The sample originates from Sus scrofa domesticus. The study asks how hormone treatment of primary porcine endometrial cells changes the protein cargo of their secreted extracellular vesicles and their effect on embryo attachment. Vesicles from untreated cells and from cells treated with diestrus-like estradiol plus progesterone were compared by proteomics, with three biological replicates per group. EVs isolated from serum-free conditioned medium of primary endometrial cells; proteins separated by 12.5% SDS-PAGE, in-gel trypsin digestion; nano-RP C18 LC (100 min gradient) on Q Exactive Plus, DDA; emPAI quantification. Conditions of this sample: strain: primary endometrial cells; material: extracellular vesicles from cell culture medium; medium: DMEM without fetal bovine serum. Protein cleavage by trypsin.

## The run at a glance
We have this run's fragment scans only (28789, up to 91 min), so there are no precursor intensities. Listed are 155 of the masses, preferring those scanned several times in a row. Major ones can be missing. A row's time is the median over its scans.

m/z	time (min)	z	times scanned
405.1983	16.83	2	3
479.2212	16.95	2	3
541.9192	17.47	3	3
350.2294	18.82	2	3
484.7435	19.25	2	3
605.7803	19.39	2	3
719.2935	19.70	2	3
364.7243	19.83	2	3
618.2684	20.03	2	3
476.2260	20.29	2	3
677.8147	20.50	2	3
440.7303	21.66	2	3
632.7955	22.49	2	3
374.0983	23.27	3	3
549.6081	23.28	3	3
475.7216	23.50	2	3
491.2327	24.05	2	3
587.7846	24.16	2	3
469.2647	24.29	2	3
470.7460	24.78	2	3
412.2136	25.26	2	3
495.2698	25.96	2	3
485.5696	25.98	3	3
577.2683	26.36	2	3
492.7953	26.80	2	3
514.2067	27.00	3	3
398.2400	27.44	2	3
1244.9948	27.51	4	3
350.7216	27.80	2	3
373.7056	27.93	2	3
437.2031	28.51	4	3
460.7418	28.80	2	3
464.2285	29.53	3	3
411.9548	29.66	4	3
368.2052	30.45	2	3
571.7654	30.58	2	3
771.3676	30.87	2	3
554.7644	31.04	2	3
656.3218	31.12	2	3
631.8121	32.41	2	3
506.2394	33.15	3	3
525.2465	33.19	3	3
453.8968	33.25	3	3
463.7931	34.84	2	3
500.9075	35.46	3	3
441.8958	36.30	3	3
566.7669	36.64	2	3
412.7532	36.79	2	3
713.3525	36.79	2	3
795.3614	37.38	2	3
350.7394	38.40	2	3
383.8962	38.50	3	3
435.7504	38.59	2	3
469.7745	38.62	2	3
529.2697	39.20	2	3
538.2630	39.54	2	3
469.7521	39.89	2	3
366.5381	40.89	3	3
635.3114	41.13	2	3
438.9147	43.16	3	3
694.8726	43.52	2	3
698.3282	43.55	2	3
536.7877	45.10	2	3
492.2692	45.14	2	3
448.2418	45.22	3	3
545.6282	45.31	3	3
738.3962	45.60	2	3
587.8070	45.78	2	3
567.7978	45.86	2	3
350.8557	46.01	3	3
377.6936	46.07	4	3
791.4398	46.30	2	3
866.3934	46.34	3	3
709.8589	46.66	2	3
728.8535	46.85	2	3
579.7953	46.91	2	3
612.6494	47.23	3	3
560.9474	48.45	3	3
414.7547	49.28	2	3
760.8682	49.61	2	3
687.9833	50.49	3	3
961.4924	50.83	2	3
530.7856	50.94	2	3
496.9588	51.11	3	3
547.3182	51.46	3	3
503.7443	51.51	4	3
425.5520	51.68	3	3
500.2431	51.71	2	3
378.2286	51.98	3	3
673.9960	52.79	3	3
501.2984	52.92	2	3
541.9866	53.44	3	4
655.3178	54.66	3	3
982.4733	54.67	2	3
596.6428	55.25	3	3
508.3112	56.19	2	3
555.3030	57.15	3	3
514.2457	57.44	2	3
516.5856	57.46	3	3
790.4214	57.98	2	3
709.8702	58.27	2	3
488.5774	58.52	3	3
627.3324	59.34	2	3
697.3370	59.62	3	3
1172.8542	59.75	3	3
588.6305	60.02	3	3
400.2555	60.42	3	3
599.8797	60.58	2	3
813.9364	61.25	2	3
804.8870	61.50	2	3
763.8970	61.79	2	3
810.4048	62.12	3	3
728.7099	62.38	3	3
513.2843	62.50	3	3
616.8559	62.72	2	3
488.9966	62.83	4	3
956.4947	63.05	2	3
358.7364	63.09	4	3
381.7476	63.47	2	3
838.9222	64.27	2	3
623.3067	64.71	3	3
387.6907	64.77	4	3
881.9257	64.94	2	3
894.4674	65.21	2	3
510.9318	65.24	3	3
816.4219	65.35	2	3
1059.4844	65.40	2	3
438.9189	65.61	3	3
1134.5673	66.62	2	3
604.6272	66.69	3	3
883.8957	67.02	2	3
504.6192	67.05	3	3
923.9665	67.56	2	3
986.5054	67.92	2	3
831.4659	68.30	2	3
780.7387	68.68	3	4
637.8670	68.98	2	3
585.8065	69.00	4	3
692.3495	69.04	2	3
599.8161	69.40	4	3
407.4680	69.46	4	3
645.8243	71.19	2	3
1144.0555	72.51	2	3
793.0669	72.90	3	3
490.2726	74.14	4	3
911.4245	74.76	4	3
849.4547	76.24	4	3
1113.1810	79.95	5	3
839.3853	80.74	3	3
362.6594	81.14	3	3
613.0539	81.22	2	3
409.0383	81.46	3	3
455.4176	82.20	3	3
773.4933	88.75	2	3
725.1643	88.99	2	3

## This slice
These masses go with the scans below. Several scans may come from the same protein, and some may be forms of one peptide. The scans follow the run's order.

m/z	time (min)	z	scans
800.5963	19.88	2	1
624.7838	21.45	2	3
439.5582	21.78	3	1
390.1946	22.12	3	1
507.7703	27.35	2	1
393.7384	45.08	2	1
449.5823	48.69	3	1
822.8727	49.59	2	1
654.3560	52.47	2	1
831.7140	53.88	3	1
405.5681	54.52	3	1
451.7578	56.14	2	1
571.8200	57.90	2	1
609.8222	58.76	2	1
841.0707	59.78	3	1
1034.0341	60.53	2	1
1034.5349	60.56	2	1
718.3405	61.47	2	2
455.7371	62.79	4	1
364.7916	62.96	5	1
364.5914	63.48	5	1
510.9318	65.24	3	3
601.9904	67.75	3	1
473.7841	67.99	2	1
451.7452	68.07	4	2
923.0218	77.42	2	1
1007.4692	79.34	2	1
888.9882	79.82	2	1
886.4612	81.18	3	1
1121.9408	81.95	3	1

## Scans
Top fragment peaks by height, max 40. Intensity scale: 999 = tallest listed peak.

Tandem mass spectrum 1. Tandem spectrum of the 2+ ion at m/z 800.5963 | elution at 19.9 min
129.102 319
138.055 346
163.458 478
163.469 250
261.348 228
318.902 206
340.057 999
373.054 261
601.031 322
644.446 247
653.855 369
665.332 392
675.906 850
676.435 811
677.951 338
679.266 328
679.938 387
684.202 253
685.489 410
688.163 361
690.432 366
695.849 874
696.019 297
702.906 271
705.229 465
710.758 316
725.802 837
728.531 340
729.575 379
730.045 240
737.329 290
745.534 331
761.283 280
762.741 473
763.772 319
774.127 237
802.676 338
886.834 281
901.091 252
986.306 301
Marked peaks: nothing assigned
Peptide matches: unidentified

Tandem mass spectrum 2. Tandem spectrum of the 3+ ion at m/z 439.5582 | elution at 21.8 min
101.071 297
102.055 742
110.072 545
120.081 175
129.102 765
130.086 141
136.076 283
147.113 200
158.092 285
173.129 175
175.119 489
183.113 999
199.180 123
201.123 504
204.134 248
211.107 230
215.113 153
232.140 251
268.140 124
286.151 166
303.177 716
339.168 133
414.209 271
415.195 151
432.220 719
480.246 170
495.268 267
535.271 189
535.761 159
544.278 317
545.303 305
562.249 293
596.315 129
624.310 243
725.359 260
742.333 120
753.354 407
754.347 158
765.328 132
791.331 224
Marked peaks:
* 175.12 = y1 +R
* 232.14 = y2 +G
* 303.18 = y3 +A
* 432.22 = y4 +E
* 545.30 = y5 +L
* 480.25 = y8++ +REE
* 544.28 = y9++ +Q
* 158.09 = y1-NH3
* 215.11 = y2-NH3
* 286.15 = y3-NH3
* 414.21 = y4-H2O
* 415.20 = y4-NH3
* 535.27 = y9-H2O++
* 535.76 = y9-NH3++
* 211.11 = b2-H2O
* 339.17 = b3-H2O
* 495.27 = b4-H2O
* 624.31 = b5-H2O
* 753.35 = b6-H2O
* 102.06 = a1
* 201.12 = a2
* 101.07 = Imm-Q
Peptide matches:
- EVQREELEAGR via the M+1 peak	0.99
Source protein: Galactokinase (GALK1, A0A5G2QDU1)

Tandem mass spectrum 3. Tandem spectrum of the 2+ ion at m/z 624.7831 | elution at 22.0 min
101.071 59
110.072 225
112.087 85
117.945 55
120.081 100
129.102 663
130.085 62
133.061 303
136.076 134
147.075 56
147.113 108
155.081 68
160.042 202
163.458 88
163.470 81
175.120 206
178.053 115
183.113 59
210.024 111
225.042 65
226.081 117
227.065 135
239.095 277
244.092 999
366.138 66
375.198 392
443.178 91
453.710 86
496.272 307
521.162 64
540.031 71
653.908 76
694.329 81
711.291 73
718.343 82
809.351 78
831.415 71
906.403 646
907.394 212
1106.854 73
Marked peaks: nothing assigned
Peptide matches: not identified

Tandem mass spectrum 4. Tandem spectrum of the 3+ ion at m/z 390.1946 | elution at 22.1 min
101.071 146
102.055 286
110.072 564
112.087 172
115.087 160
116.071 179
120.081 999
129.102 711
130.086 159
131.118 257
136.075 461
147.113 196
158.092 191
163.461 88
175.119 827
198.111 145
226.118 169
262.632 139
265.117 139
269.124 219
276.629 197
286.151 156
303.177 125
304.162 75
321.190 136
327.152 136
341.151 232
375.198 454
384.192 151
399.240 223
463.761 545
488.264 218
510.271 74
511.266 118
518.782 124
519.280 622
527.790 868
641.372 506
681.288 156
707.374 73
Marked peaks:
* 175.12 = y1 +R
* 304.16 = y2 +E
* 375.20 = y3 +A
* 276.63 = b4++
* 681.29 = b5 +E
* 341.15 = b5++
* 158.09 = y1-NH3
* 286.15 = y2-H2O
* 384.19 = precursor-H2O+++
* 102.06 = Imm-E
* 110.07 = Imm-H
* 112.09 = Imm-R-NH3
Peptide matches:
- HREEELAER	0.99
Source protein: Polyunsaturated fatty acid lipoxygenase ALOX15 (ALOX15, P16469)

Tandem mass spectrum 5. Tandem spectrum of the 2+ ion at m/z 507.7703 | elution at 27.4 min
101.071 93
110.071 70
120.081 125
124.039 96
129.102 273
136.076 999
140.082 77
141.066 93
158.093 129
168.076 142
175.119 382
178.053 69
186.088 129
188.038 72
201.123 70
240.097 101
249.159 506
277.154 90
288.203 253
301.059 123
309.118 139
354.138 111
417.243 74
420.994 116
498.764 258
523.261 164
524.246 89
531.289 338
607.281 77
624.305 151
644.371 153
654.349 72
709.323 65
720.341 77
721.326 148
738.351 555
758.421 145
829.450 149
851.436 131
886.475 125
Marked peaks:
* 175.12 = y1 +R
* 288.20 = y2 +I
* 417.24 = y3 +E
* 531.29 = y4 +N
* 644.37 = y5 +I
* 758.42 = y6 +N
* 829.45 = y7 +A
* 886.48 = y8 +G
* 186.09 = b2 +QG
* 168.08 = b2-H2O
* 240.10 = b3-NH3
* 354.14 = b4-NH3
* 709.32 = b7-H2O
* 101.07 = a1
* 158.09 = a2
* 498.76 = precursor-H2O++
Peptide matches:
- QGANINEIR	0.99
Source protein: Poly(rC) binding protein 1 (PCBP1, A0A8D1RAQ4)
Likely interfering peptide: YLNTGYQR/2 at m/z 507.75, with b2 277.15, y4 523.26, y5 624.31, y6 738.35, y7 851.44

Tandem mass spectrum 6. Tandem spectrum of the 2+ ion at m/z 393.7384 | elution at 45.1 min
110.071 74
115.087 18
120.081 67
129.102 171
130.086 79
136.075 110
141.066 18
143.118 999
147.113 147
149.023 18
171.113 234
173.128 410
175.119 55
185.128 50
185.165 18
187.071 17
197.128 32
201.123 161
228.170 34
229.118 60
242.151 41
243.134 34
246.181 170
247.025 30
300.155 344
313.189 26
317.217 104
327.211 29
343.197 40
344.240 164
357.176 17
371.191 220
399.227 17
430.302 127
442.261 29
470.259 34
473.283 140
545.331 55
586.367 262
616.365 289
Marked peaks:
* 147.11 = y1 +K
* 246.18 = y2 +V
* 317.22 = y3 +A
* 430.30 = y4 +L
* 545.33 = y5 +D
* 616.37 = y6 +A
* 171.11 = b2 +GL
* 242.15 = b3 +A
* 357.18 = b4 +D
* 470.26 = b5 +L
* 129.10 = y1-H2O
* 130.09 = y1-NH3
* 228.17 = y2-H2O
* 143.12 = a2
* 185.13 = internal LA
* 187.07 = internal AD
* 201.12 = internal DL-CO
* 229.12 = internal DL
* 300.16 = internal LAD
* 371.19 = internal ADLA
Peptide matches:
- GLADLAVK	0.99
Source protein: Polyunsaturated fatty acid lipoxygenase ALOX15 (ALOX15, P16469)

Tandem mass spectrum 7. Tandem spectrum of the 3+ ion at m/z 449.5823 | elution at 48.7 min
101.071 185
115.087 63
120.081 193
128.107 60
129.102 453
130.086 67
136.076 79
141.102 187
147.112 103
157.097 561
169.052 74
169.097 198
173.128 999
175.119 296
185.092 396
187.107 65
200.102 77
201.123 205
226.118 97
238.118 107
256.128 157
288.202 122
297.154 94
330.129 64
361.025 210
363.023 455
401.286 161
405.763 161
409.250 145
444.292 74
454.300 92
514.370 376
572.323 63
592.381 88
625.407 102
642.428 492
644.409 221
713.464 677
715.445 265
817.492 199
Marked peaks:
* 147.11 = y1 +K
* 592.38 = y5
* 817.49 = y7 +PQ
* 409.25 = y7++
* 201.12 = b2 +TV
* 129.10 = y1-H2O
* 130.09 = y1-NH3
* 173.13 = a2
* 330.13 = internal VDD
* 101.07 = Imm-Q
* 120.08 = Imm-F
Peptide matches:
- TVVDDPQGLFKK	0.90
Source protein: Polyunsaturated fatty acid lipoxygenase ALOX15 (ALOX15, P16469)
Likely interfering peptide: SPAQILLR/2 at m/z 449.28, with y1 175.12, b2 185.09, b3 256.13, y2 288.20, y3 401.29, y4 514.37, y5 642.43, y6 713.46

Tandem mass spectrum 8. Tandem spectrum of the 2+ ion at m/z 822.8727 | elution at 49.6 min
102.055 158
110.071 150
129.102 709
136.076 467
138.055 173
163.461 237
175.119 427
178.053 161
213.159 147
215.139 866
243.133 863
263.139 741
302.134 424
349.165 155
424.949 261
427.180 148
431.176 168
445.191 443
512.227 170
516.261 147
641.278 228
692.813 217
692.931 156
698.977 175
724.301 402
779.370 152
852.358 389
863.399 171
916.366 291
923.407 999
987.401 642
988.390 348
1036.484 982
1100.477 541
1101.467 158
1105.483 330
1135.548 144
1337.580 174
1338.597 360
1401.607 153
Marked peaks:
* 175.12 = y1 +R
* 349.17 = y2 +C[+71.0371]
* 512.23 = y3 +Y
* 641.28 = y4 +E
* 916.37 = y6 +QM[+15.9949]
* 987.40 = y7 +A
* 1100.48 = y8 +L
* 1401.61 = y11 +SDV
* 243.13 = b2 +LE
* 445.19 = b4 +SD
* 923.41 = y7-CH4SO
* 1036.48 = y8-CH4SO
* 1135.55 = y9-CH4SO
* 427.18 = b4-H2O
* 215.14 = a2
* 302.13 = internal SDV
* 431.18 = internal ESDV
* 102.06 = Imm-E
* 136.08 = Imm-Y
Peptide matches:
- LESDVLAQM[+15.9949]EYC[+71.0371]R via the M+1 peak	0.90
Source protein: Fibrinogen beta chain (A0A8D0Z5X4)

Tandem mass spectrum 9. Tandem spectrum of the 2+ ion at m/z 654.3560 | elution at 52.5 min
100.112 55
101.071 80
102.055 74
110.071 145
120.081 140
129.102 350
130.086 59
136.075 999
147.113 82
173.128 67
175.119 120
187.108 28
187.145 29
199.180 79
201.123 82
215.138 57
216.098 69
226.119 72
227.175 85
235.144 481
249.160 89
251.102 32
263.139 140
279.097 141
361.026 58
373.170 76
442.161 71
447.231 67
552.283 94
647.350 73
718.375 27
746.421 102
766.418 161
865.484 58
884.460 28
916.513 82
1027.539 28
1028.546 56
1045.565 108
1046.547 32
Marked peaks:
* 147.11 = y1 +K
* 447.23 = y3 +HY
* 647.35 = y5 +SL
* 746.42 = y6 +V
* 1045.57 = y9 +EGI
* 263.14 = b2 +YV
* 129.10 = y1-H2O
* 130.09 = y1-NH3
* 1028.55 = y9-NH3
* 235.14 = a2
* 173.13 = internal SL-CO
* 187.11 = internal VS
* 201.12 = internal SL
* 102.06 = Imm-E
* 110.07 = Imm-H
* 136.08 = Imm-Y
Peptide matches:
- YVEGIVSLHYK	0.99
Source protein: Polyunsaturated fatty acid lipoxygenase ALOX15 (ALOX15, P16469)

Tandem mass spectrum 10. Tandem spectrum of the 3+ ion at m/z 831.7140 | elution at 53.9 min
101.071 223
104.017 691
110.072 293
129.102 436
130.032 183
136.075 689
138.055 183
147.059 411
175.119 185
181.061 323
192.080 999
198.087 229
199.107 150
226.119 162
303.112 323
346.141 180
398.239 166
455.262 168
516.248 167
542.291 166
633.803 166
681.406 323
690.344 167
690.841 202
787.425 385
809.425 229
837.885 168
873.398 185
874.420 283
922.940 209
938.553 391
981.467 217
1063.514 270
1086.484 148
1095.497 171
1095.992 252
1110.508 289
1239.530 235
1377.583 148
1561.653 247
Marked peaks:
* 398.24 = y4
* 455.26 = y5 +G
* 542.29 = y6 +S
* 981.47 = y9 +EYF
* 1110.51 = y10 +E
* 1239.53 = y11 +E
* 837.89 = y15++
* 873.40 = y16++ +A
* 922.94 = y17++ +V
* 1095.50 = y20++ +PTM[+15.9949]
* 303.11 = b2 +C[+71.0371]Q
* 129.10 = y1-H2O
* 1063.51 = y20-CH4SO++
* 147.06 = a1
* 346.14 = internal PTM[+15.9949]
* 516.25 = internal PTM[+15.9949]VA
* 101.07 = Imm-Q
* 110.07 = Imm-H
* 136.08 = Imm-Y
* 1095.99 = y20++ M+1
Peptide matches:
- C[+71.0371]QPTM[+15.9949]VALGQHEEEYFSGPGPK via the M+1 peak	0.90
Source protein: Polyunsaturated fatty acid lipoxygenase ALOX15 (ALOX15, P16469)

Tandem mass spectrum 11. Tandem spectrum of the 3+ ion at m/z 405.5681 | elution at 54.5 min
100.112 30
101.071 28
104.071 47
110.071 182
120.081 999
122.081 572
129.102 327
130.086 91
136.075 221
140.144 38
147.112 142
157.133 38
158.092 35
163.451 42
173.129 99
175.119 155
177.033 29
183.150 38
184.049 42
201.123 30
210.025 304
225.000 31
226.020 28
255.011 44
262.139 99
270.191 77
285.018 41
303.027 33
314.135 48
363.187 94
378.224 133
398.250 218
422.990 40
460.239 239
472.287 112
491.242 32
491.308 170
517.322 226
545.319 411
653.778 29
Marked peaks:
* 147.11 = y1 +K
* 262.14 = y2 +D
* 363.19 = y3 +T
* 460.24 = y4 +P
* 270.19 = b2 +RL
* 398.25 = b3 +Q
* 545.32 = b4 +F
* 129.10 = y1-H2O
* 130.09 = y1-NH3
* 517.32 = a4
* 314.14 = internal PTD
* 101.07 = Imm-Q
* 120.08 = Imm-F
Peptide matches:
- RLQFPLPTDK	0.99
Source protein: Galactokinase (GALK1, A0A5G2QDU1)

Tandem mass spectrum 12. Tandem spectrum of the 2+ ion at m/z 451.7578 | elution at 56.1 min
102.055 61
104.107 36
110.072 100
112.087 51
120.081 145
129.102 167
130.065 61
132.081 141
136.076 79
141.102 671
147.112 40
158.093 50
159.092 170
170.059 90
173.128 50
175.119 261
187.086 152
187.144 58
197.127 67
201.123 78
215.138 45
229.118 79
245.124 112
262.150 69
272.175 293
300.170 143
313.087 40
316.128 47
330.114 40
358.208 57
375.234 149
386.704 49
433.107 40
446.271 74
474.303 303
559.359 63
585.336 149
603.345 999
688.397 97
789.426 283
Marked peaks:
* 175.12 = y1 +R
* 262.15 = y2 +S
* 375.23 = y3 +I
* 474.30 = y4 +V
* 603.35 = y5 +E
* 789.43 = y6 +W
* 300.17 = b2 +LW
* 158.09 = y1-NH3
* 245.12 = y2-NH3
* 358.21 = y3-NH3
* 585.34 = y5-H2O
* 386.70 = y6-NH3++
* 272.18 = a2
* 173.13 = internal IS-CO
* 201.12 = internal IS
* 229.12 = internal EV
* 316.13 = internal WE
* 102.06 = Imm-E
* 112.09 = Imm-R-NH3
* 159.09 = Imm-W
Peptide matches:
- LWEVISR	0.99
Source protein: Polyunsaturated fatty acid lipoxygenase ALOX15 (ALOX15, P16469)

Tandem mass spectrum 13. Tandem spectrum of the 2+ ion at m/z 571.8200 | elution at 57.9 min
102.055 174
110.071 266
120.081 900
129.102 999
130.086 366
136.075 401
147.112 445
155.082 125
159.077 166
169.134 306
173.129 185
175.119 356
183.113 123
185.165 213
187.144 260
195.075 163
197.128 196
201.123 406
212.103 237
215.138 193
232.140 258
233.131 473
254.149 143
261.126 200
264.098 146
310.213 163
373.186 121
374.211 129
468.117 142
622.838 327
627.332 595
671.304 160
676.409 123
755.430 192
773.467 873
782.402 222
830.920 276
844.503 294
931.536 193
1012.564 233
Marked peaks:
* 175.12 = y1 +R
* 676.41 = y5
* 773.47 = y6 +P
* 844.50 = y7 +A
* 931.54 = y8 +S
* 212.10 = b2 +NP
* 195.08 = b2-NH3
* 373.19 = internal PFQ
* 120.08 = Imm-F
Peptide matches:
- NPSAPFQIIR	0.99
Source protein: N-acetyltaurine hydrolase (A0A4X1U9T2)

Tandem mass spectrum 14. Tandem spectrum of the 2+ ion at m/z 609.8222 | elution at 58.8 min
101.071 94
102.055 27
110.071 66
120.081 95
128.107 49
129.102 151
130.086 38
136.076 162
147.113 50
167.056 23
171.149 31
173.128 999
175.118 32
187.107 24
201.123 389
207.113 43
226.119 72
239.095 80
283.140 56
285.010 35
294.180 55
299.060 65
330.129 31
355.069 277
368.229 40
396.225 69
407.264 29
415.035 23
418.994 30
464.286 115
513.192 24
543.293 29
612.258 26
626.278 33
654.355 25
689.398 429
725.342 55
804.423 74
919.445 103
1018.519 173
Relative to scan 7, this peptide measures about 128.10 Da lighter. Shared peaks include that scan's b2 and y1. Moved by the same mass: scan 7's y5 to 464.29 (y4 here), y7 to 689.40 (y6 here).
Marked peaks:
* 147.11 = y1 +K
* 294.18 = y2 +F
* 407.26 = y3 +L
* 464.29 = y4 +G
* 689.40 = y6 +PQ
* 804.42 = y7 +D
* 919.45 = y8 +D
* 1018.52 = y9 +V
* 201.12 = b2 +TV
* 129.10 = y1-H2O
* 130.09 = y1-NH3
* 173.13 = a2
* 226.12 = internal PQ
* 283.14 = internal PQG
* 330.13 = internal VDD
* 396.23 = internal PQGL
* 543.29 = internal PQGLF
* 101.07 = Imm-Q
* 120.08 = Imm-F
Peptide matches:
- TVVDDPQGLFK	0.99
Source protein: Polyunsaturated fatty acid lipoxygenase ALOX15 (ALOX15, P16469)

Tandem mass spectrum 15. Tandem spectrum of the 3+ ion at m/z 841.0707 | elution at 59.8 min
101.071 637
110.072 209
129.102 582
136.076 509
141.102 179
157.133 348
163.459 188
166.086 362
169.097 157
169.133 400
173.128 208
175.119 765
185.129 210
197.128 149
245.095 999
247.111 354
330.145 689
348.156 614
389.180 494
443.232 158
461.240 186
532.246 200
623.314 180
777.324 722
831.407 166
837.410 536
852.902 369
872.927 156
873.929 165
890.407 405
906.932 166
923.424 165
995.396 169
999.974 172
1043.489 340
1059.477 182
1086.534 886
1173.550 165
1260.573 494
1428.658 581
Marked peaks:
* 175.12 = y1 +R
* 532.25 = y5
* 777.32 = y7 +C[+71.0371]A
* 890.41 = y8 +I
* 1086.53 = y10 +PV
* 1173.55 = y11 +S
* 1260.57 = y12 +S
* 1428.66 = y14 +PA
* 247.11 = b2 +VM[+15.9949]
* 348.16 = b3 +T
* 461.24 = b4 +I
* 330.15 = b3-H2O
* 443.23 = b4-H2O
* 831.41 = b7-H2O
* 389.18 = internal PYQ
* 101.07 = Imm-Q
* 136.08 = Imm-Y
Peptide matches:
- VM[+15.9949]TIPYQPM[+15.9949]PASSPVIC[+71.0371]AGGQDR	0.90
Source protein: Poly(rC) binding protein 1 (PCBP1, A0A8D1RAQ4)

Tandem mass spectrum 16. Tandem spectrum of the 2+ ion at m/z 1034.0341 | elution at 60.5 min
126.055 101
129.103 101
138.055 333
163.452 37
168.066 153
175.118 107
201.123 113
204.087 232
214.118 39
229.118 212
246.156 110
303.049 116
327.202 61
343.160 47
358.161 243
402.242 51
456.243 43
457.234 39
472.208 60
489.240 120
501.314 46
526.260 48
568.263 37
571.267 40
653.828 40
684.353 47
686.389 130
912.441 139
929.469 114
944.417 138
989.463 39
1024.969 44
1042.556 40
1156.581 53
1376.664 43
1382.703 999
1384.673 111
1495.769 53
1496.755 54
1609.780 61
Marked peaks:
* 175.12 = y1 +R
* 402.24 = y3 +QV
* 501.31 = y4 +V
* 686.39 = y6 +GQ
* 929.47 = y8 +NE
* 1042.56 = y9 +I
* 1382.70 = y12 +PEN
* 1495.77 = y13 +L
* 229.12 = b2 +VE
* 358.16 = b3 +E
* 457.23 = b4 +V
* 571.27 = b5 +N
* 684.35 = b6 +L
* 912.44 = y8-NH3
* 201.12 = a2
* 214.12 = internal VN
* 327.20 = internal VNL
* 343.16 = internal EVN
* 456.24 = internal EVNL
Peptide matches:
- VEEVNLPENINEGQVQVR via the M+1 peak	0.99
Source protein: Prostaglandin reductase 2 (PTGR2, A0A8D0QAL7)

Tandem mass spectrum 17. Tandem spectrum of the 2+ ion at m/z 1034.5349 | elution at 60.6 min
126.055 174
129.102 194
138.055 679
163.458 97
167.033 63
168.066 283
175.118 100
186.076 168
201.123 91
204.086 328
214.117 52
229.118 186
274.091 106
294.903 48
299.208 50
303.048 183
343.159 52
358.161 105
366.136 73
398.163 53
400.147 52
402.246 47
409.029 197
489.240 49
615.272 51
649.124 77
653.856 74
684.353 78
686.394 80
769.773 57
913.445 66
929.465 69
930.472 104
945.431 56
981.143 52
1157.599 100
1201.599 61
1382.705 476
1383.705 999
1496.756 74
Marked peaks:
* 175.12 = y1 +R
* 402.25 = y3 +QV
* 686.39 = y6 +GQV
* 1382.71 = y12
* 229.12 = b2 +VE
* 358.16 = b3 +E
* 684.35 = b6 +VNL
* 201.12 = a2
* 343.16 = internal EVN
* 1383.71 = y12 M+1
Peptide matches:
- VEEVNLPENINEGQVQVR via the M+2 peak	0.40
- VEEVNLPENIN[Deamidated]EGQVQVR via the M+1 peak	0.35
- VEEVNLPEN[Deamidated]INEGQVQVR via the M+1 peak	0.15
A deamidated peptide is hard to tell from a heavier isotope of the unmodified one.
Source protein: Prostaglandin reductase 2 (PTGR2, A0A8D0QAL7)

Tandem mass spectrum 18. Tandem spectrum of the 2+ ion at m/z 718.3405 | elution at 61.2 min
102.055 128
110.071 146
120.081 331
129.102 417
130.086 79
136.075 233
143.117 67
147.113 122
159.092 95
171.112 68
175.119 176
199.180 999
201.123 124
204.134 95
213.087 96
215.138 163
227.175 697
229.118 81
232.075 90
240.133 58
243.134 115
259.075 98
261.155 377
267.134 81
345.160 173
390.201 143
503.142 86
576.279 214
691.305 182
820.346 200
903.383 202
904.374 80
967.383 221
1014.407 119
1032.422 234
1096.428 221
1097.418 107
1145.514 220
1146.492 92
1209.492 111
Marked peaks:
* 147.11 = y1 +K
* 204.13 = y2 +G
* 261.16 = y3 +G
* 390.20 = y4 +E
* 576.28 = y5 +W
* 691.31 = y6 +D
* 820.35 = y7 +E
* 967.38 = y8 +M[Oxidation]
* 1096.43 = y9 +E
* 227.18 = b2 +LL
* 129.10 = y1-H2O
* 130.09 = y1-NH3
* 903.38 = y8-CH4SO
* 1032.42 = y9-CH4SO
* 1145.51 = y10-CH4SO
* 199.18 = a2
* 215.14 = internal IE-CO
* 243.13 = internal IE
* 102.06 = Imm-E
* 159.09 = Imm-W
Peptide matches:
- LLIEM[Oxidation]EDWEGGK	0.99
Source protein: Fibrinogen beta chain (A0A8D0Z5X4)

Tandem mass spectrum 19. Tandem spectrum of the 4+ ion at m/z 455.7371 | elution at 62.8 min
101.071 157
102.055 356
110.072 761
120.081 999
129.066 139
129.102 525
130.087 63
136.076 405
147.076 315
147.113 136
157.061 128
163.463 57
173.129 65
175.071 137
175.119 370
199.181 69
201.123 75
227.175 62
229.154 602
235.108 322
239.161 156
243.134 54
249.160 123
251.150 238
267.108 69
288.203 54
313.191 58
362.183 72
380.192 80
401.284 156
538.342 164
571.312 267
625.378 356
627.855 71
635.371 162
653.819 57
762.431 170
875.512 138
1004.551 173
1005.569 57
Marked peaks:
* 175.12 = y1 +R
* 288.20 = y2 +L
* 401.28 = y3 +L
* 538.34 = y4 +H
* 625.38 = y5 +S
* 313.19 = y5++
* 762.43 = y6 +H
* 875.51 = y7 +L
* 1004.55 = y8 +E
* 571.31 = y9++ +H
* 627.86 = y10++ +L
* 175.07 = b2 +SS
* 157.06 = b2-H2O
* 147.08 = a2
* 199.18 = internal LL-CO
* 227.18 = internal LL
* 243.13 = internal EL
* 251.15 = internal LH
* 267.11 = internal HE
* 362.18 = internal LHE-H2O
* 380.19 = internal LHE
* 101.07 = Imm-Q
* 102.06 = Imm-E
* 110.07 = Imm-H
* 120.08 = Imm-F
Peptide matches:
- SSDFQLHELHSHLLR via the M+1 peak	0.98
Source protein: Polyunsaturated fatty acid lipoxygenase ALOX15 (ALOX15, P16469)

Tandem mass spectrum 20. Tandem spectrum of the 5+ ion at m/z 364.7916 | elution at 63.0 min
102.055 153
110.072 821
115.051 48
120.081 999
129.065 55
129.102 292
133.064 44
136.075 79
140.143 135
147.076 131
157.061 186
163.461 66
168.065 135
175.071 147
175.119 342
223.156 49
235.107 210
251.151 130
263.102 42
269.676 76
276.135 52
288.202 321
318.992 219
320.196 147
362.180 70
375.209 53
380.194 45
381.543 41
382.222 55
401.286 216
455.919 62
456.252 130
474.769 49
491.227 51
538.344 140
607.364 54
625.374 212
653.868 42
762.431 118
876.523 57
Marked peaks:
* 175.12 = y1 +R
* 288.20 = y2 +L
* 401.29 = y3 +L
* 538.34 = y4 +H
* 269.68 = y4++
* 625.37 = y5 +S
* 762.43 = y6 +H
* 175.07 = b2 +SS
* 607.36 = y5-H2O
* 157.06 = b2-H2O
* 147.08 = a2
* 223.16 = internal LH-CO
* 235.11 = internal DF-CO
* 251.15 = internal LH
* 263.10 = internal DF
* 276.14 = internal FQ
* 362.18 = internal LHE-H2O
* 380.19 = internal LHE
* 102.06 = Imm-E
* 110.07 = Imm-H
* 120.08 = Imm-F
Peptide matches:
- SSDFQLHELHSHLLR via the M+1 peak	0.98
Source protein: Polyunsaturated fatty acid lipoxygenase ALOX15 (ALOX15, P16469)

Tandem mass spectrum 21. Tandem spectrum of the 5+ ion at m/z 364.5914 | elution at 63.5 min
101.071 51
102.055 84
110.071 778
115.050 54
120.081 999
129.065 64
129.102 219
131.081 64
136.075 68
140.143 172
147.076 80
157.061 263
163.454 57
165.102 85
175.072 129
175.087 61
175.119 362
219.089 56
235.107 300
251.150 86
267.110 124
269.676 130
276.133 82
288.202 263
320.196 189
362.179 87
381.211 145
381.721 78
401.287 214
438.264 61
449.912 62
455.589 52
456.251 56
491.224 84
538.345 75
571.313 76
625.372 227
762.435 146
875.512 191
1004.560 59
Marked peaks:
* 175.12 = y1 +R
* 288.20 = y2 +L
* 401.29 = y3 +L
* 538.35 = y4 +H
* 269.68 = y4++
* 625.37 = y5 +S
* 762.44 = y6 +H
* 381.72 = y6++
* 875.51 = y7 +L
* 438.26 = y7++
* 1004.56 = y8 +E
* 571.31 = y9++ +H
* 381.21 = y9+++
* 175.07 = b2 +SS
* 157.06 = b2-H2O
* 147.08 = a2
* 251.15 = internal LH
* 267.11 = internal HE
* 276.13 = internal FQ
* 101.07 = Imm-Q
* 102.06 = Imm-E
* 110.07 = Imm-H
* 120.08 = Imm-F
Peptide matches:
- SSDFQLHELHSHLLR	0.99
Source protein: Polyunsaturated fatty acid lipoxygenase ALOX15 (ALOX15, P16469)

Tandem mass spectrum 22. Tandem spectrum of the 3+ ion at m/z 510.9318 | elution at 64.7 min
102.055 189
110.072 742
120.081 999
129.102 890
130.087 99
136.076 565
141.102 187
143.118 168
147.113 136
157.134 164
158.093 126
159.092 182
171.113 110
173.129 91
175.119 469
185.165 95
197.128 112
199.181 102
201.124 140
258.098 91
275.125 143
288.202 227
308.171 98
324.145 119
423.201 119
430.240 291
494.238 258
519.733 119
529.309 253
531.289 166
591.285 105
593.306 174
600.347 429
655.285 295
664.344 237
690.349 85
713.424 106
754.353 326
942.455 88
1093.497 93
Marked peaks:
* 175.12 = y1 +R
* 423.20 = y3 +TM[Oxidation]
* 494.24 = y4 +A
* 593.31 = y5 +V
* 664.34 = y6 +A
* 308.17 = b3 +GHL
* 655.29 = b6 +M[Oxidation]AE
* 754.35 = b7 +V
* 158.09 = y1-NH3
* 529.31 = y5-CH4SO
* 600.35 = y6-CH4SO
* 713.42 = y7-CH4SO
* 430.24 = y8-NH3++
* 591.29 = b6-CH4SO
* 102.06 = Imm-E
* 110.07 = Imm-H
Peptide matches:
- GHLM[Oxidation]AEVIAVATM[Oxidation]R	0.99
Source protein: Polyunsaturated fatty acid lipoxygenase ALOX15 (ALOX15, P16469)

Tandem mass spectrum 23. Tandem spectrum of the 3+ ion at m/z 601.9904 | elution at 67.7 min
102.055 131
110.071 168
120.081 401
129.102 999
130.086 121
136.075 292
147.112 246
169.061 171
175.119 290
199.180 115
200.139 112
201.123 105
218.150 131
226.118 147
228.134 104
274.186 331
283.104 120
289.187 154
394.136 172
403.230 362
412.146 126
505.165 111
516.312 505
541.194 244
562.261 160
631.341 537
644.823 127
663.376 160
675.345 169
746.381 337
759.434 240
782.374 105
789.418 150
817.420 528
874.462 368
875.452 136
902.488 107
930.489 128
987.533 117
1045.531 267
Marked peaks:
* 175.12 = y1 +R
* 274.19 = y2 +V
* 403.23 = y3 +E
* 516.31 = y4 +I
* 631.34 = y5 +D
* 759.43 = y6 +K
* 874.46 = y7 +D
* 562.26 = b4
* 675.35 = b5 +L
* 746.38 = b6 +A
* 817.42 = b7 +A
* 1045.53 = b9 +LD
* 644.82 = b11++ +KD
* 102.06 = Imm-E
* 120.08 = Imm-F
Peptide matches:
- FREELAALDKDIEVR	0.99
Source protein: Polyunsaturated fatty acid lipoxygenase ALOX15 (ALOX15, P16469)

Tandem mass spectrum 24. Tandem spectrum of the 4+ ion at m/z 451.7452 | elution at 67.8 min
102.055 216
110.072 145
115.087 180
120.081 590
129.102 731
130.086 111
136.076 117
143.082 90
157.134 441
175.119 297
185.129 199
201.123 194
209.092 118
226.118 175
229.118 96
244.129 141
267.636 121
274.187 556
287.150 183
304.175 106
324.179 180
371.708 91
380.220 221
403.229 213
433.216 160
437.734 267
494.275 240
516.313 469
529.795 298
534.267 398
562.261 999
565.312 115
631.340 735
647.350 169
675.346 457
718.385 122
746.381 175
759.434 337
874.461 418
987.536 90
The same neutral mass as scan 23, at another charge and at about the same time. The peaks in common include that scan's b6, y1, y2, y3, y4, y5, y6 and y7.
Marked peaks:
* 175.12 = y1 +R
* 274.19 = y2 +V
* 403.23 = y3 +E
* 516.31 = y4 +I
* 631.34 = y5 +D
* 759.43 = y6 +K
* 380.22 = y6++
* 874.46 = y7 +D
* 437.73 = y7++
* 987.54 = y8 +L
* 494.28 = y8++
* 529.80 = y9++ +A
* 565.31 = y10++ +A
* 304.18 = b2 +FR
* 433.22 = b3 +E
* 562.26 = b4 +E
* 675.35 = b5 +L
* 746.38 = b6 +A
* 371.71 = y6-NH3++
* 287.15 = b2-NH3
* 534.27 = a4
* 647.35 = a5
* 718.39 = a6
* 115.09 = internal AA-CO
* 143.08 = internal AA
* 157.13 = internal LA-CO
* 185.13 = internal LA
* 201.12 = internal LD-CO
* 229.12 = internal LD
* 244.13 = internal DK
* 102.06 = Imm-E
* 120.08 = Imm-F
Peptide matches:
- FREELAALDKDIEVR	0.99
Source protein: Polyunsaturated fatty acid lipoxygenase ALOX15 (ALOX15, P16469)

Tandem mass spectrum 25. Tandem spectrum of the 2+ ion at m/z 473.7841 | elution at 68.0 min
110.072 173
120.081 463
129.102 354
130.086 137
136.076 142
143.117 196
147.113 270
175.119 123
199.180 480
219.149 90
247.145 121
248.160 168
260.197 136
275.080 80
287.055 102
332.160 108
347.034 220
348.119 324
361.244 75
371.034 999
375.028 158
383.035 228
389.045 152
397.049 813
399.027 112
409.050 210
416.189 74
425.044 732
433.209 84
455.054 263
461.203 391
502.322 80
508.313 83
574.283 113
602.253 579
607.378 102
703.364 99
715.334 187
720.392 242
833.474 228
Marked peaks:
* 147.11 = y1 +K
* 260.20 = y2 +L
* 833.47 = y7
* 332.16 = b3 +LM[Oxidation]A
* 461.20 = b4 +E
* 574.28 = b5 +L
* 129.10 = y1-H2O
* 130.09 = y1-NH3
* 433.21 = a4
Peptide matches:
- LM[Oxidation]AELLLK	0.90
- IIDPFTIK	0.05
Another sequence also explains some of the peaks.
Source protein: Kynurenine/alpha-aminoadipate aminotransferase, mitochondrial (A0A8D1HVD6)
Likely interfering peptide: GRSDADLVVFLTK/3 at m/z 474.26, with y2 248.16, y3 361.24, b4 416.19, y4 508.31, y5 607.38, b7 715.33

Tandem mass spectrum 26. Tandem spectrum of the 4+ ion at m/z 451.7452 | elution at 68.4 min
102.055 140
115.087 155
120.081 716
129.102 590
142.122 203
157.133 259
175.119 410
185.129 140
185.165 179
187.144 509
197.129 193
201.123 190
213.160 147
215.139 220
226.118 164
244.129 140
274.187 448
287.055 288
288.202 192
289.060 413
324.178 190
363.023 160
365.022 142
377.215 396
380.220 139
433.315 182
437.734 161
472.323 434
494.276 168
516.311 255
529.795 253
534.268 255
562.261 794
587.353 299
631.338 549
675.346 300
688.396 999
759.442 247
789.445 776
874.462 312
Same precursor as scan 24. Recurring here: that scan's y4, y5, y6, y6++, y7, y7++, y8++ and y9++.
Marked peaks:
* 175.12 = y1 +R
* 274.19 = y2 +V
* 516.31 = y4 +IE
* 631.34 = y5 +D
* 759.44 = y6 +K
* 380.22 = y6++
* 874.46 = y7 +D
* 437.73 = y7++
* 494.28 = y8++ +L
* 529.80 = y9++ +A
* 377.22 = y10+++ +A
* 562.26 = b4
* 675.35 = b5 +L
* 534.27 = a4
* 157.13 = internal LA-CO
* 185.13 = internal LA
* 244.13 = internal DK
* 102.06 = Imm-E
* 120.08 = Imm-F
Peptide matches:
- FREELAALDKDIEVR	0.99
Source protein: Polyunsaturated fatty acid lipoxygenase ALOX15 (ALOX15, P16469)

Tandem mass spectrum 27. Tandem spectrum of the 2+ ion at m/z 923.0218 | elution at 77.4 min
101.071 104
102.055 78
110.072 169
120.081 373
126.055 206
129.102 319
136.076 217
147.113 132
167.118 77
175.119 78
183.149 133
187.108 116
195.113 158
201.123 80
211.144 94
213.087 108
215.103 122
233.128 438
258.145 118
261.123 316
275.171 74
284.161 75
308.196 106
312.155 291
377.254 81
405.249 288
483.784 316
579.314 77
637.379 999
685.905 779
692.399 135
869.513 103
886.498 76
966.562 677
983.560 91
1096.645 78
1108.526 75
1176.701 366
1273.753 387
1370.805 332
Marked peaks:
* 147.11 = y1 +K
* 275.17 = y2 +Q
* 869.51 = y8
* 966.56 = y9 +P
* 483.78 = y9++
* 1176.70 = y11 +PL
* 1273.75 = y12 +P
* 637.38 = y12++
* 1370.81 = y13 +P
* 685.91 = y13++
* 215.10 = b2 +DV
* 312.16 = b3 +P
* 129.10 = y1-H2O
* 258.15 = y2-NH3
* 187.11 = a2
* 284.16 = a3
* 167.12 = internal PP-CO
* 183.15 = internal PL-CO
* 195.11 = internal PP
* 211.14 = internal PL
* 233.13 = internal PY-CO
* 261.12 = internal PY
* 308.20 = internal PPL
* 405.25 = internal PPPL
* 579.31 = internal PPAIEA
* 101.07 = Imm-Q
* 102.06 = Imm-E
* 136.08 = Imm-Y
Peptide matches:
- DVPYPPPLPPAIEAIQK	0.90
Source protein: Prostaglandin reductase 2 (PTGR2, A0A8D0QAL7)

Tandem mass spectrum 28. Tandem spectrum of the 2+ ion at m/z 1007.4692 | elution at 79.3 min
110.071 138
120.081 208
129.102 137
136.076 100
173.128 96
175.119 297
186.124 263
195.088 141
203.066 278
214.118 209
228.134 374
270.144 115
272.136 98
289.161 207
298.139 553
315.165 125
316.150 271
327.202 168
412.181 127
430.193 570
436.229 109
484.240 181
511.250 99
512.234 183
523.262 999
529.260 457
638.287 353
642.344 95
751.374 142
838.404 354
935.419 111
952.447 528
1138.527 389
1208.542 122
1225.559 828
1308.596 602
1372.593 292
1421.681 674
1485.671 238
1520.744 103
Marked peaks:
* 175.12 = y1 +R
* 289.16 = y2 +N
* 436.23 = y3 +F
* 523.26 = y4 +S
* 638.29 = y5 +D
* 751.37 = y6 +L
* 838.40 = y7 +S
* 952.45 = y8 +N
* 1138.53 = y9 +W
* 1225.56 = y10 +S
* 1372.59 = y11 +M[Oxidation]
* 1485.67 = y12 +L
* 203.07 = b2 +DS
* 316.15 = b3 +L
* 430.19 = b4 +N
* 529.26 = b5 +V
* 642.34 = b6 +L
* 272.14 = y2-NH3
* 935.42 = y8-NH3
* 1208.54 = y10-NH3
* 1308.60 = y11-CH4SO
* 1421.68 = y12-CH4SO
* 1520.74 = y13-CH4SO
* 298.14 = b3-H2O
* 412.18 = b4-H2O
* 511.25 = b5-H2O
* 512.23 = b5-NH3
* 186.12 = internal NV-CO
* 214.12 = internal NV
* 228.13 = internal LN
* 315.17 = internal SLN
* 327.20 = internal LNV
* 120.08 = Imm-F
Peptide matches:
- DSLNVLM[Oxidation]SWNSLDSFNR	0.99
Source protein: Polyunsaturated fatty acid lipoxygenase ALOX15 (ALOX15, P16469)

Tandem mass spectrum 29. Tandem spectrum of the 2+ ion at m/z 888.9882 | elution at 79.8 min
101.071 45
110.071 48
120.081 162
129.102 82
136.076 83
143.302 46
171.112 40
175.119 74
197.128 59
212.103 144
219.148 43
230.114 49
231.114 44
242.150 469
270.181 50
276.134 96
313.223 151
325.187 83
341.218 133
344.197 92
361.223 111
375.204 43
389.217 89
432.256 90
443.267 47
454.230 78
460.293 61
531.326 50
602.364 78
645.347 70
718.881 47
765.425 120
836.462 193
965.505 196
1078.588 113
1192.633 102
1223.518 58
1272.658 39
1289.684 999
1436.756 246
Marked peaks:
* 175.12 = y1 +R
* 432.26 = y4 +SLG
* 531.33 = y5 +V
* 602.36 = y6 +A
* 765.43 = y7 +Y
* 836.46 = y8 +A
* 965.51 = y9 +E
* 1078.59 = y10 +L
* 1192.63 = y11 +N
* 1289.68 = y12 +P
* 645.35 = y12++
* 1436.76 = y13 +F
* 718.88 = y13++
* 242.15 = b3 +AGL
* 341.22 = b4 +V
* 1272.66 = y12-NH3
* 101.07 = a2
* 313.22 = a4
* 171.11 = internal GL
* 212.10 = internal PN
* 270.18 = internal GLV
* 325.19 = internal PNL
* 344.20 = internal VFP
* 454.23 = internal PNLE
* 120.08 = Imm-F
* 136.08 = Imm-Y
Peptide matches:
- AGLVFPNLEAYAVSLGR	0.99
Source protein: Alpha-N-acetylgalactosaminide alpha-2,6-sialyltransferase 6 (ST6GALNAC6, A0A8D2A615)

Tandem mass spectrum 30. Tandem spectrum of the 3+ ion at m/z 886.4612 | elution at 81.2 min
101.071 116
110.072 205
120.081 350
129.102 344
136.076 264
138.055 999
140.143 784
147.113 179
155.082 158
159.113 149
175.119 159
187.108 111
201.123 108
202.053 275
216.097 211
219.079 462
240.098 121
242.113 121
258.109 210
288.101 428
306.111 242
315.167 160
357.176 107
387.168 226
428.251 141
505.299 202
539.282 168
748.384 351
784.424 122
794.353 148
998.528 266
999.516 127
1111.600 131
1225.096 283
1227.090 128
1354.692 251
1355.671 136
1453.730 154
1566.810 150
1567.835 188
Marked peaks:
* 147.11 = y1 +K
* 505.30 = y5
* 748.38 = y8 +GAD
* 998.53 = y10 +LH
* 1111.60 = y11 +I
* 1355.67 = y13 +N[Deamidated]E
* 1567.84 = y15 +LV
* 784.42 = y15++
* 219.08 = b2 +AM[Oxidation]
* 306.11 = b3 +S
* 129.10 = y1-H2O
* 155.08 = b2-CH4SO
* 242.11 = b3-CH4SO
* 288.10 = b3-H2O
* 387.17 = b4-H2O
* 315.17 = internal TNV
* 357.18 = internal VEQ
* 428.25 = internal LTNV
* 101.07 = Imm-Q
* 110.07 = Imm-H
Peptide matches:
- AM[Oxidation]SVEQLTNVLVN[Deamidated]EILHGADGTSIK via the M+1 peak	0.60
- AM[Oxidation]SVEQLTNVLVNEILHGADGTSIK via the M+2 peak	0.25
A deamidated peptide is hard to tell from a heavier isotope of the unmodified one.
Source protein: N-acetyltaurine hydrolase (A0A4X1U9T2)

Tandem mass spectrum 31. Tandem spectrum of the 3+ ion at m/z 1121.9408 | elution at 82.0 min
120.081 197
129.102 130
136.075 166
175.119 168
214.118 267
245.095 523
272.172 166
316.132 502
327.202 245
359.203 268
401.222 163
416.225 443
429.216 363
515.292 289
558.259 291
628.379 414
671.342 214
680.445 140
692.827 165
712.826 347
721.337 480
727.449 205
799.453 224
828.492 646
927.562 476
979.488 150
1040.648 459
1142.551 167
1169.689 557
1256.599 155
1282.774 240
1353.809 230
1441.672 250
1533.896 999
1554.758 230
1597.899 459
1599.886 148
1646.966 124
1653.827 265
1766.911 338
Marked peaks:
* 175.12 = y1 +R
* 272.17 = y2 +P
* 359.20 = y3 +S
* 416.23 = y4 +G
* 515.29 = y5 +V
* 628.38 = y6 +L
* 727.45 = y7 +V
* 828.49 = y8 +T
* 927.56 = y9 +V
* 1040.65 = y10 +L
* 1169.69 = y11 +E
* 1282.77 = y12 +L
* 1353.81 = y13 +A
* 1597.90 = y15 +PM[Oxidation]
* 799.45 = y15++
* 214.12 = b2 +VN
* 327.20 = b3 +L
* 979.49 = b9
* 1142.55 = b10 +Y
* 1256.60 = b11 +N
* 692.83 = b12++ +Q
* 1441.67 = b13 +G
* 721.34 = b13++
* 1554.76 = b14 +L
* 1653.83 = b15 +V
* 1766.91 = b16 +L
* 1533.90 = y15-CH4SO
* 712.83 = b13-NH3++
* 245.10 = internal PM[Oxidation]
* 316.13 = internal PM[Oxidation]A
* 429.22 = internal LPM[Oxidation]A
* 558.26 = internal PM[Oxidation]ALE
* 671.34 = internal PM[Oxidation]ALEL
* 136.08 = Imm-Y
Peptide matches:
- VNLIGEHTDYNQGLVLPM[Oxidation]ALELVTVLVGSPR	0.99
Source protein: Galactokinase (GALK1, A0A5G2QDU1)

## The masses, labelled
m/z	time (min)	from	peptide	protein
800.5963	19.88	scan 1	not assigned	-
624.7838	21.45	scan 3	not assigned	-
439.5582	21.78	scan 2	EVQREELEAGR via the M+1 peak	GALK1
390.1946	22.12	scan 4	HREEELAER	ALOX15
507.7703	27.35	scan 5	QGANINEIR	PCBP1
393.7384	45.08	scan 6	GLADLAVK	ALOX15
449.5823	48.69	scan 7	TVVDDPQGLFKK	ALOX15
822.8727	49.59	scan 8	LESDVLAQM[+15.9949]EYC[+71.0371]R via the M+1 peak	Fibrinogen beta chain (A0A8D0Z5X4)
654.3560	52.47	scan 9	YVEGIVSLHYK	ALOX15
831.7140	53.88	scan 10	C[+71.0371]QPTM[+15.9949]VALGQHEEEYFSGPGPK via the M+1 peak	ALOX15
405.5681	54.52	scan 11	RLQFPLPTDK	GALK1
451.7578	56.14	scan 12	LWEVISR	ALOX15
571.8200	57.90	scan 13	NPSAPFQIIR	N-acetyltaurine hydrolase (A0A4X1U9T2)
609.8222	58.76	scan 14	TVVDDPQGLFK	ALOX15
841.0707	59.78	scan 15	VM[+15.9949]TIPYQPM[+15.9949]PASSPVIC[+71.0371]AGGQDR	PCBP1
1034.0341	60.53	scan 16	VEEVNLPENINEGQVQVR via the M+1 peak	PTGR2
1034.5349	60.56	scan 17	VEEVNLPENINEGQVQVR via the M+2 peak (uncertain)	PTGR2
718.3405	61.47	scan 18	LLIEM[Oxidation]EDWEGGK	Fibrinogen beta chain (A0A8D0Z5X4)
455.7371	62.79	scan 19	SSDFQLHELHSHLLR via the M+1 peak	ALOX15
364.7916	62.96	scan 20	SSDFQLHELHSHLLR via the M+1 peak	ALOX15
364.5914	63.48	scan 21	SSDFQLHELHSHLLR	ALOX15
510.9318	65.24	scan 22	GHLM[Oxidation]AEVIAVATM[Oxidation]R	ALOX15
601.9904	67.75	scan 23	FREELAALDKDIEVR	ALOX15
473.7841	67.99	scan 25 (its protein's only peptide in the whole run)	LM[Oxidation]AELLLK	Kynurenine/alpha-aminoadipate aminotransferase, mitochondrial (A0A8D1HVD6) (rests on one peptide)
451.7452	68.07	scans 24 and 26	FREELAALDKDIEVR	ALOX15
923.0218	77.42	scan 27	DVPYPPPLPPAIEAIQK	PTGR2
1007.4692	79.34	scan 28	DSLNVLM[Oxidation]SWNSLDSFNR	ALOX15
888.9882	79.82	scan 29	AGLVFPNLEAYAVSLGR	ST6GALNAC6
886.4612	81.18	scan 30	AM[Oxidation]SVEQLTNVLVN[Deamidated]EILHGADGTSIK via the M+1 peak (uncertain)	N-acetyltaurine hydrolase (A0A4X1U9T2)
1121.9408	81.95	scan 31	VNLIGEHTDYNQGLVLPM[Oxidation]ALELVTVLVGSPR	GALK1

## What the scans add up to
- Scans 2, 11 and 31: 3 peptides of Galactokinase (GALK1, A0A5G2QDU1). These scans cover residues 38-68, 87-96 and 299-309 of its 414 residues.
- Scans 4, 6, 7, 9, 10, 12, 14, 19, 20, 21, 22, 23, 24, 26 and 28: 11 peptides of Polyunsaturated fatty acid lipoxygenase ALOX15 (ALOX15, P16469). These scans cover residues 116-136, 182-206, 350-378, 468-485, 600-621 and 627-641 of its 663 residues.
- Scans 5 and 15: 2 peptides of Poly(rC) binding protein 1 (PCBP1, A0A8D1RAQ4). These scans cover residues 178-200 and 298-306 of its 356 residues.
- Scans 8 and 18: 2 peptides of Fibrinogen beta chain (A0A8D0Z5X4). These scans cover residues 216-228 and 344-355 of its 534 residues.
- Scans 13 and 30: 2 peptides of N-acetyltaurine hydrolase (A0A4X1U9T2). These scans cover residues 139-163 and 205-214 of its 349 residues.
- Scans 16, 17 and 27: 2 peptides of Prostaglandin reductase 2 (PTGR2, A0A8D0QAL7). These scans cover residues 25-42 and 262-278 of its 351 residues.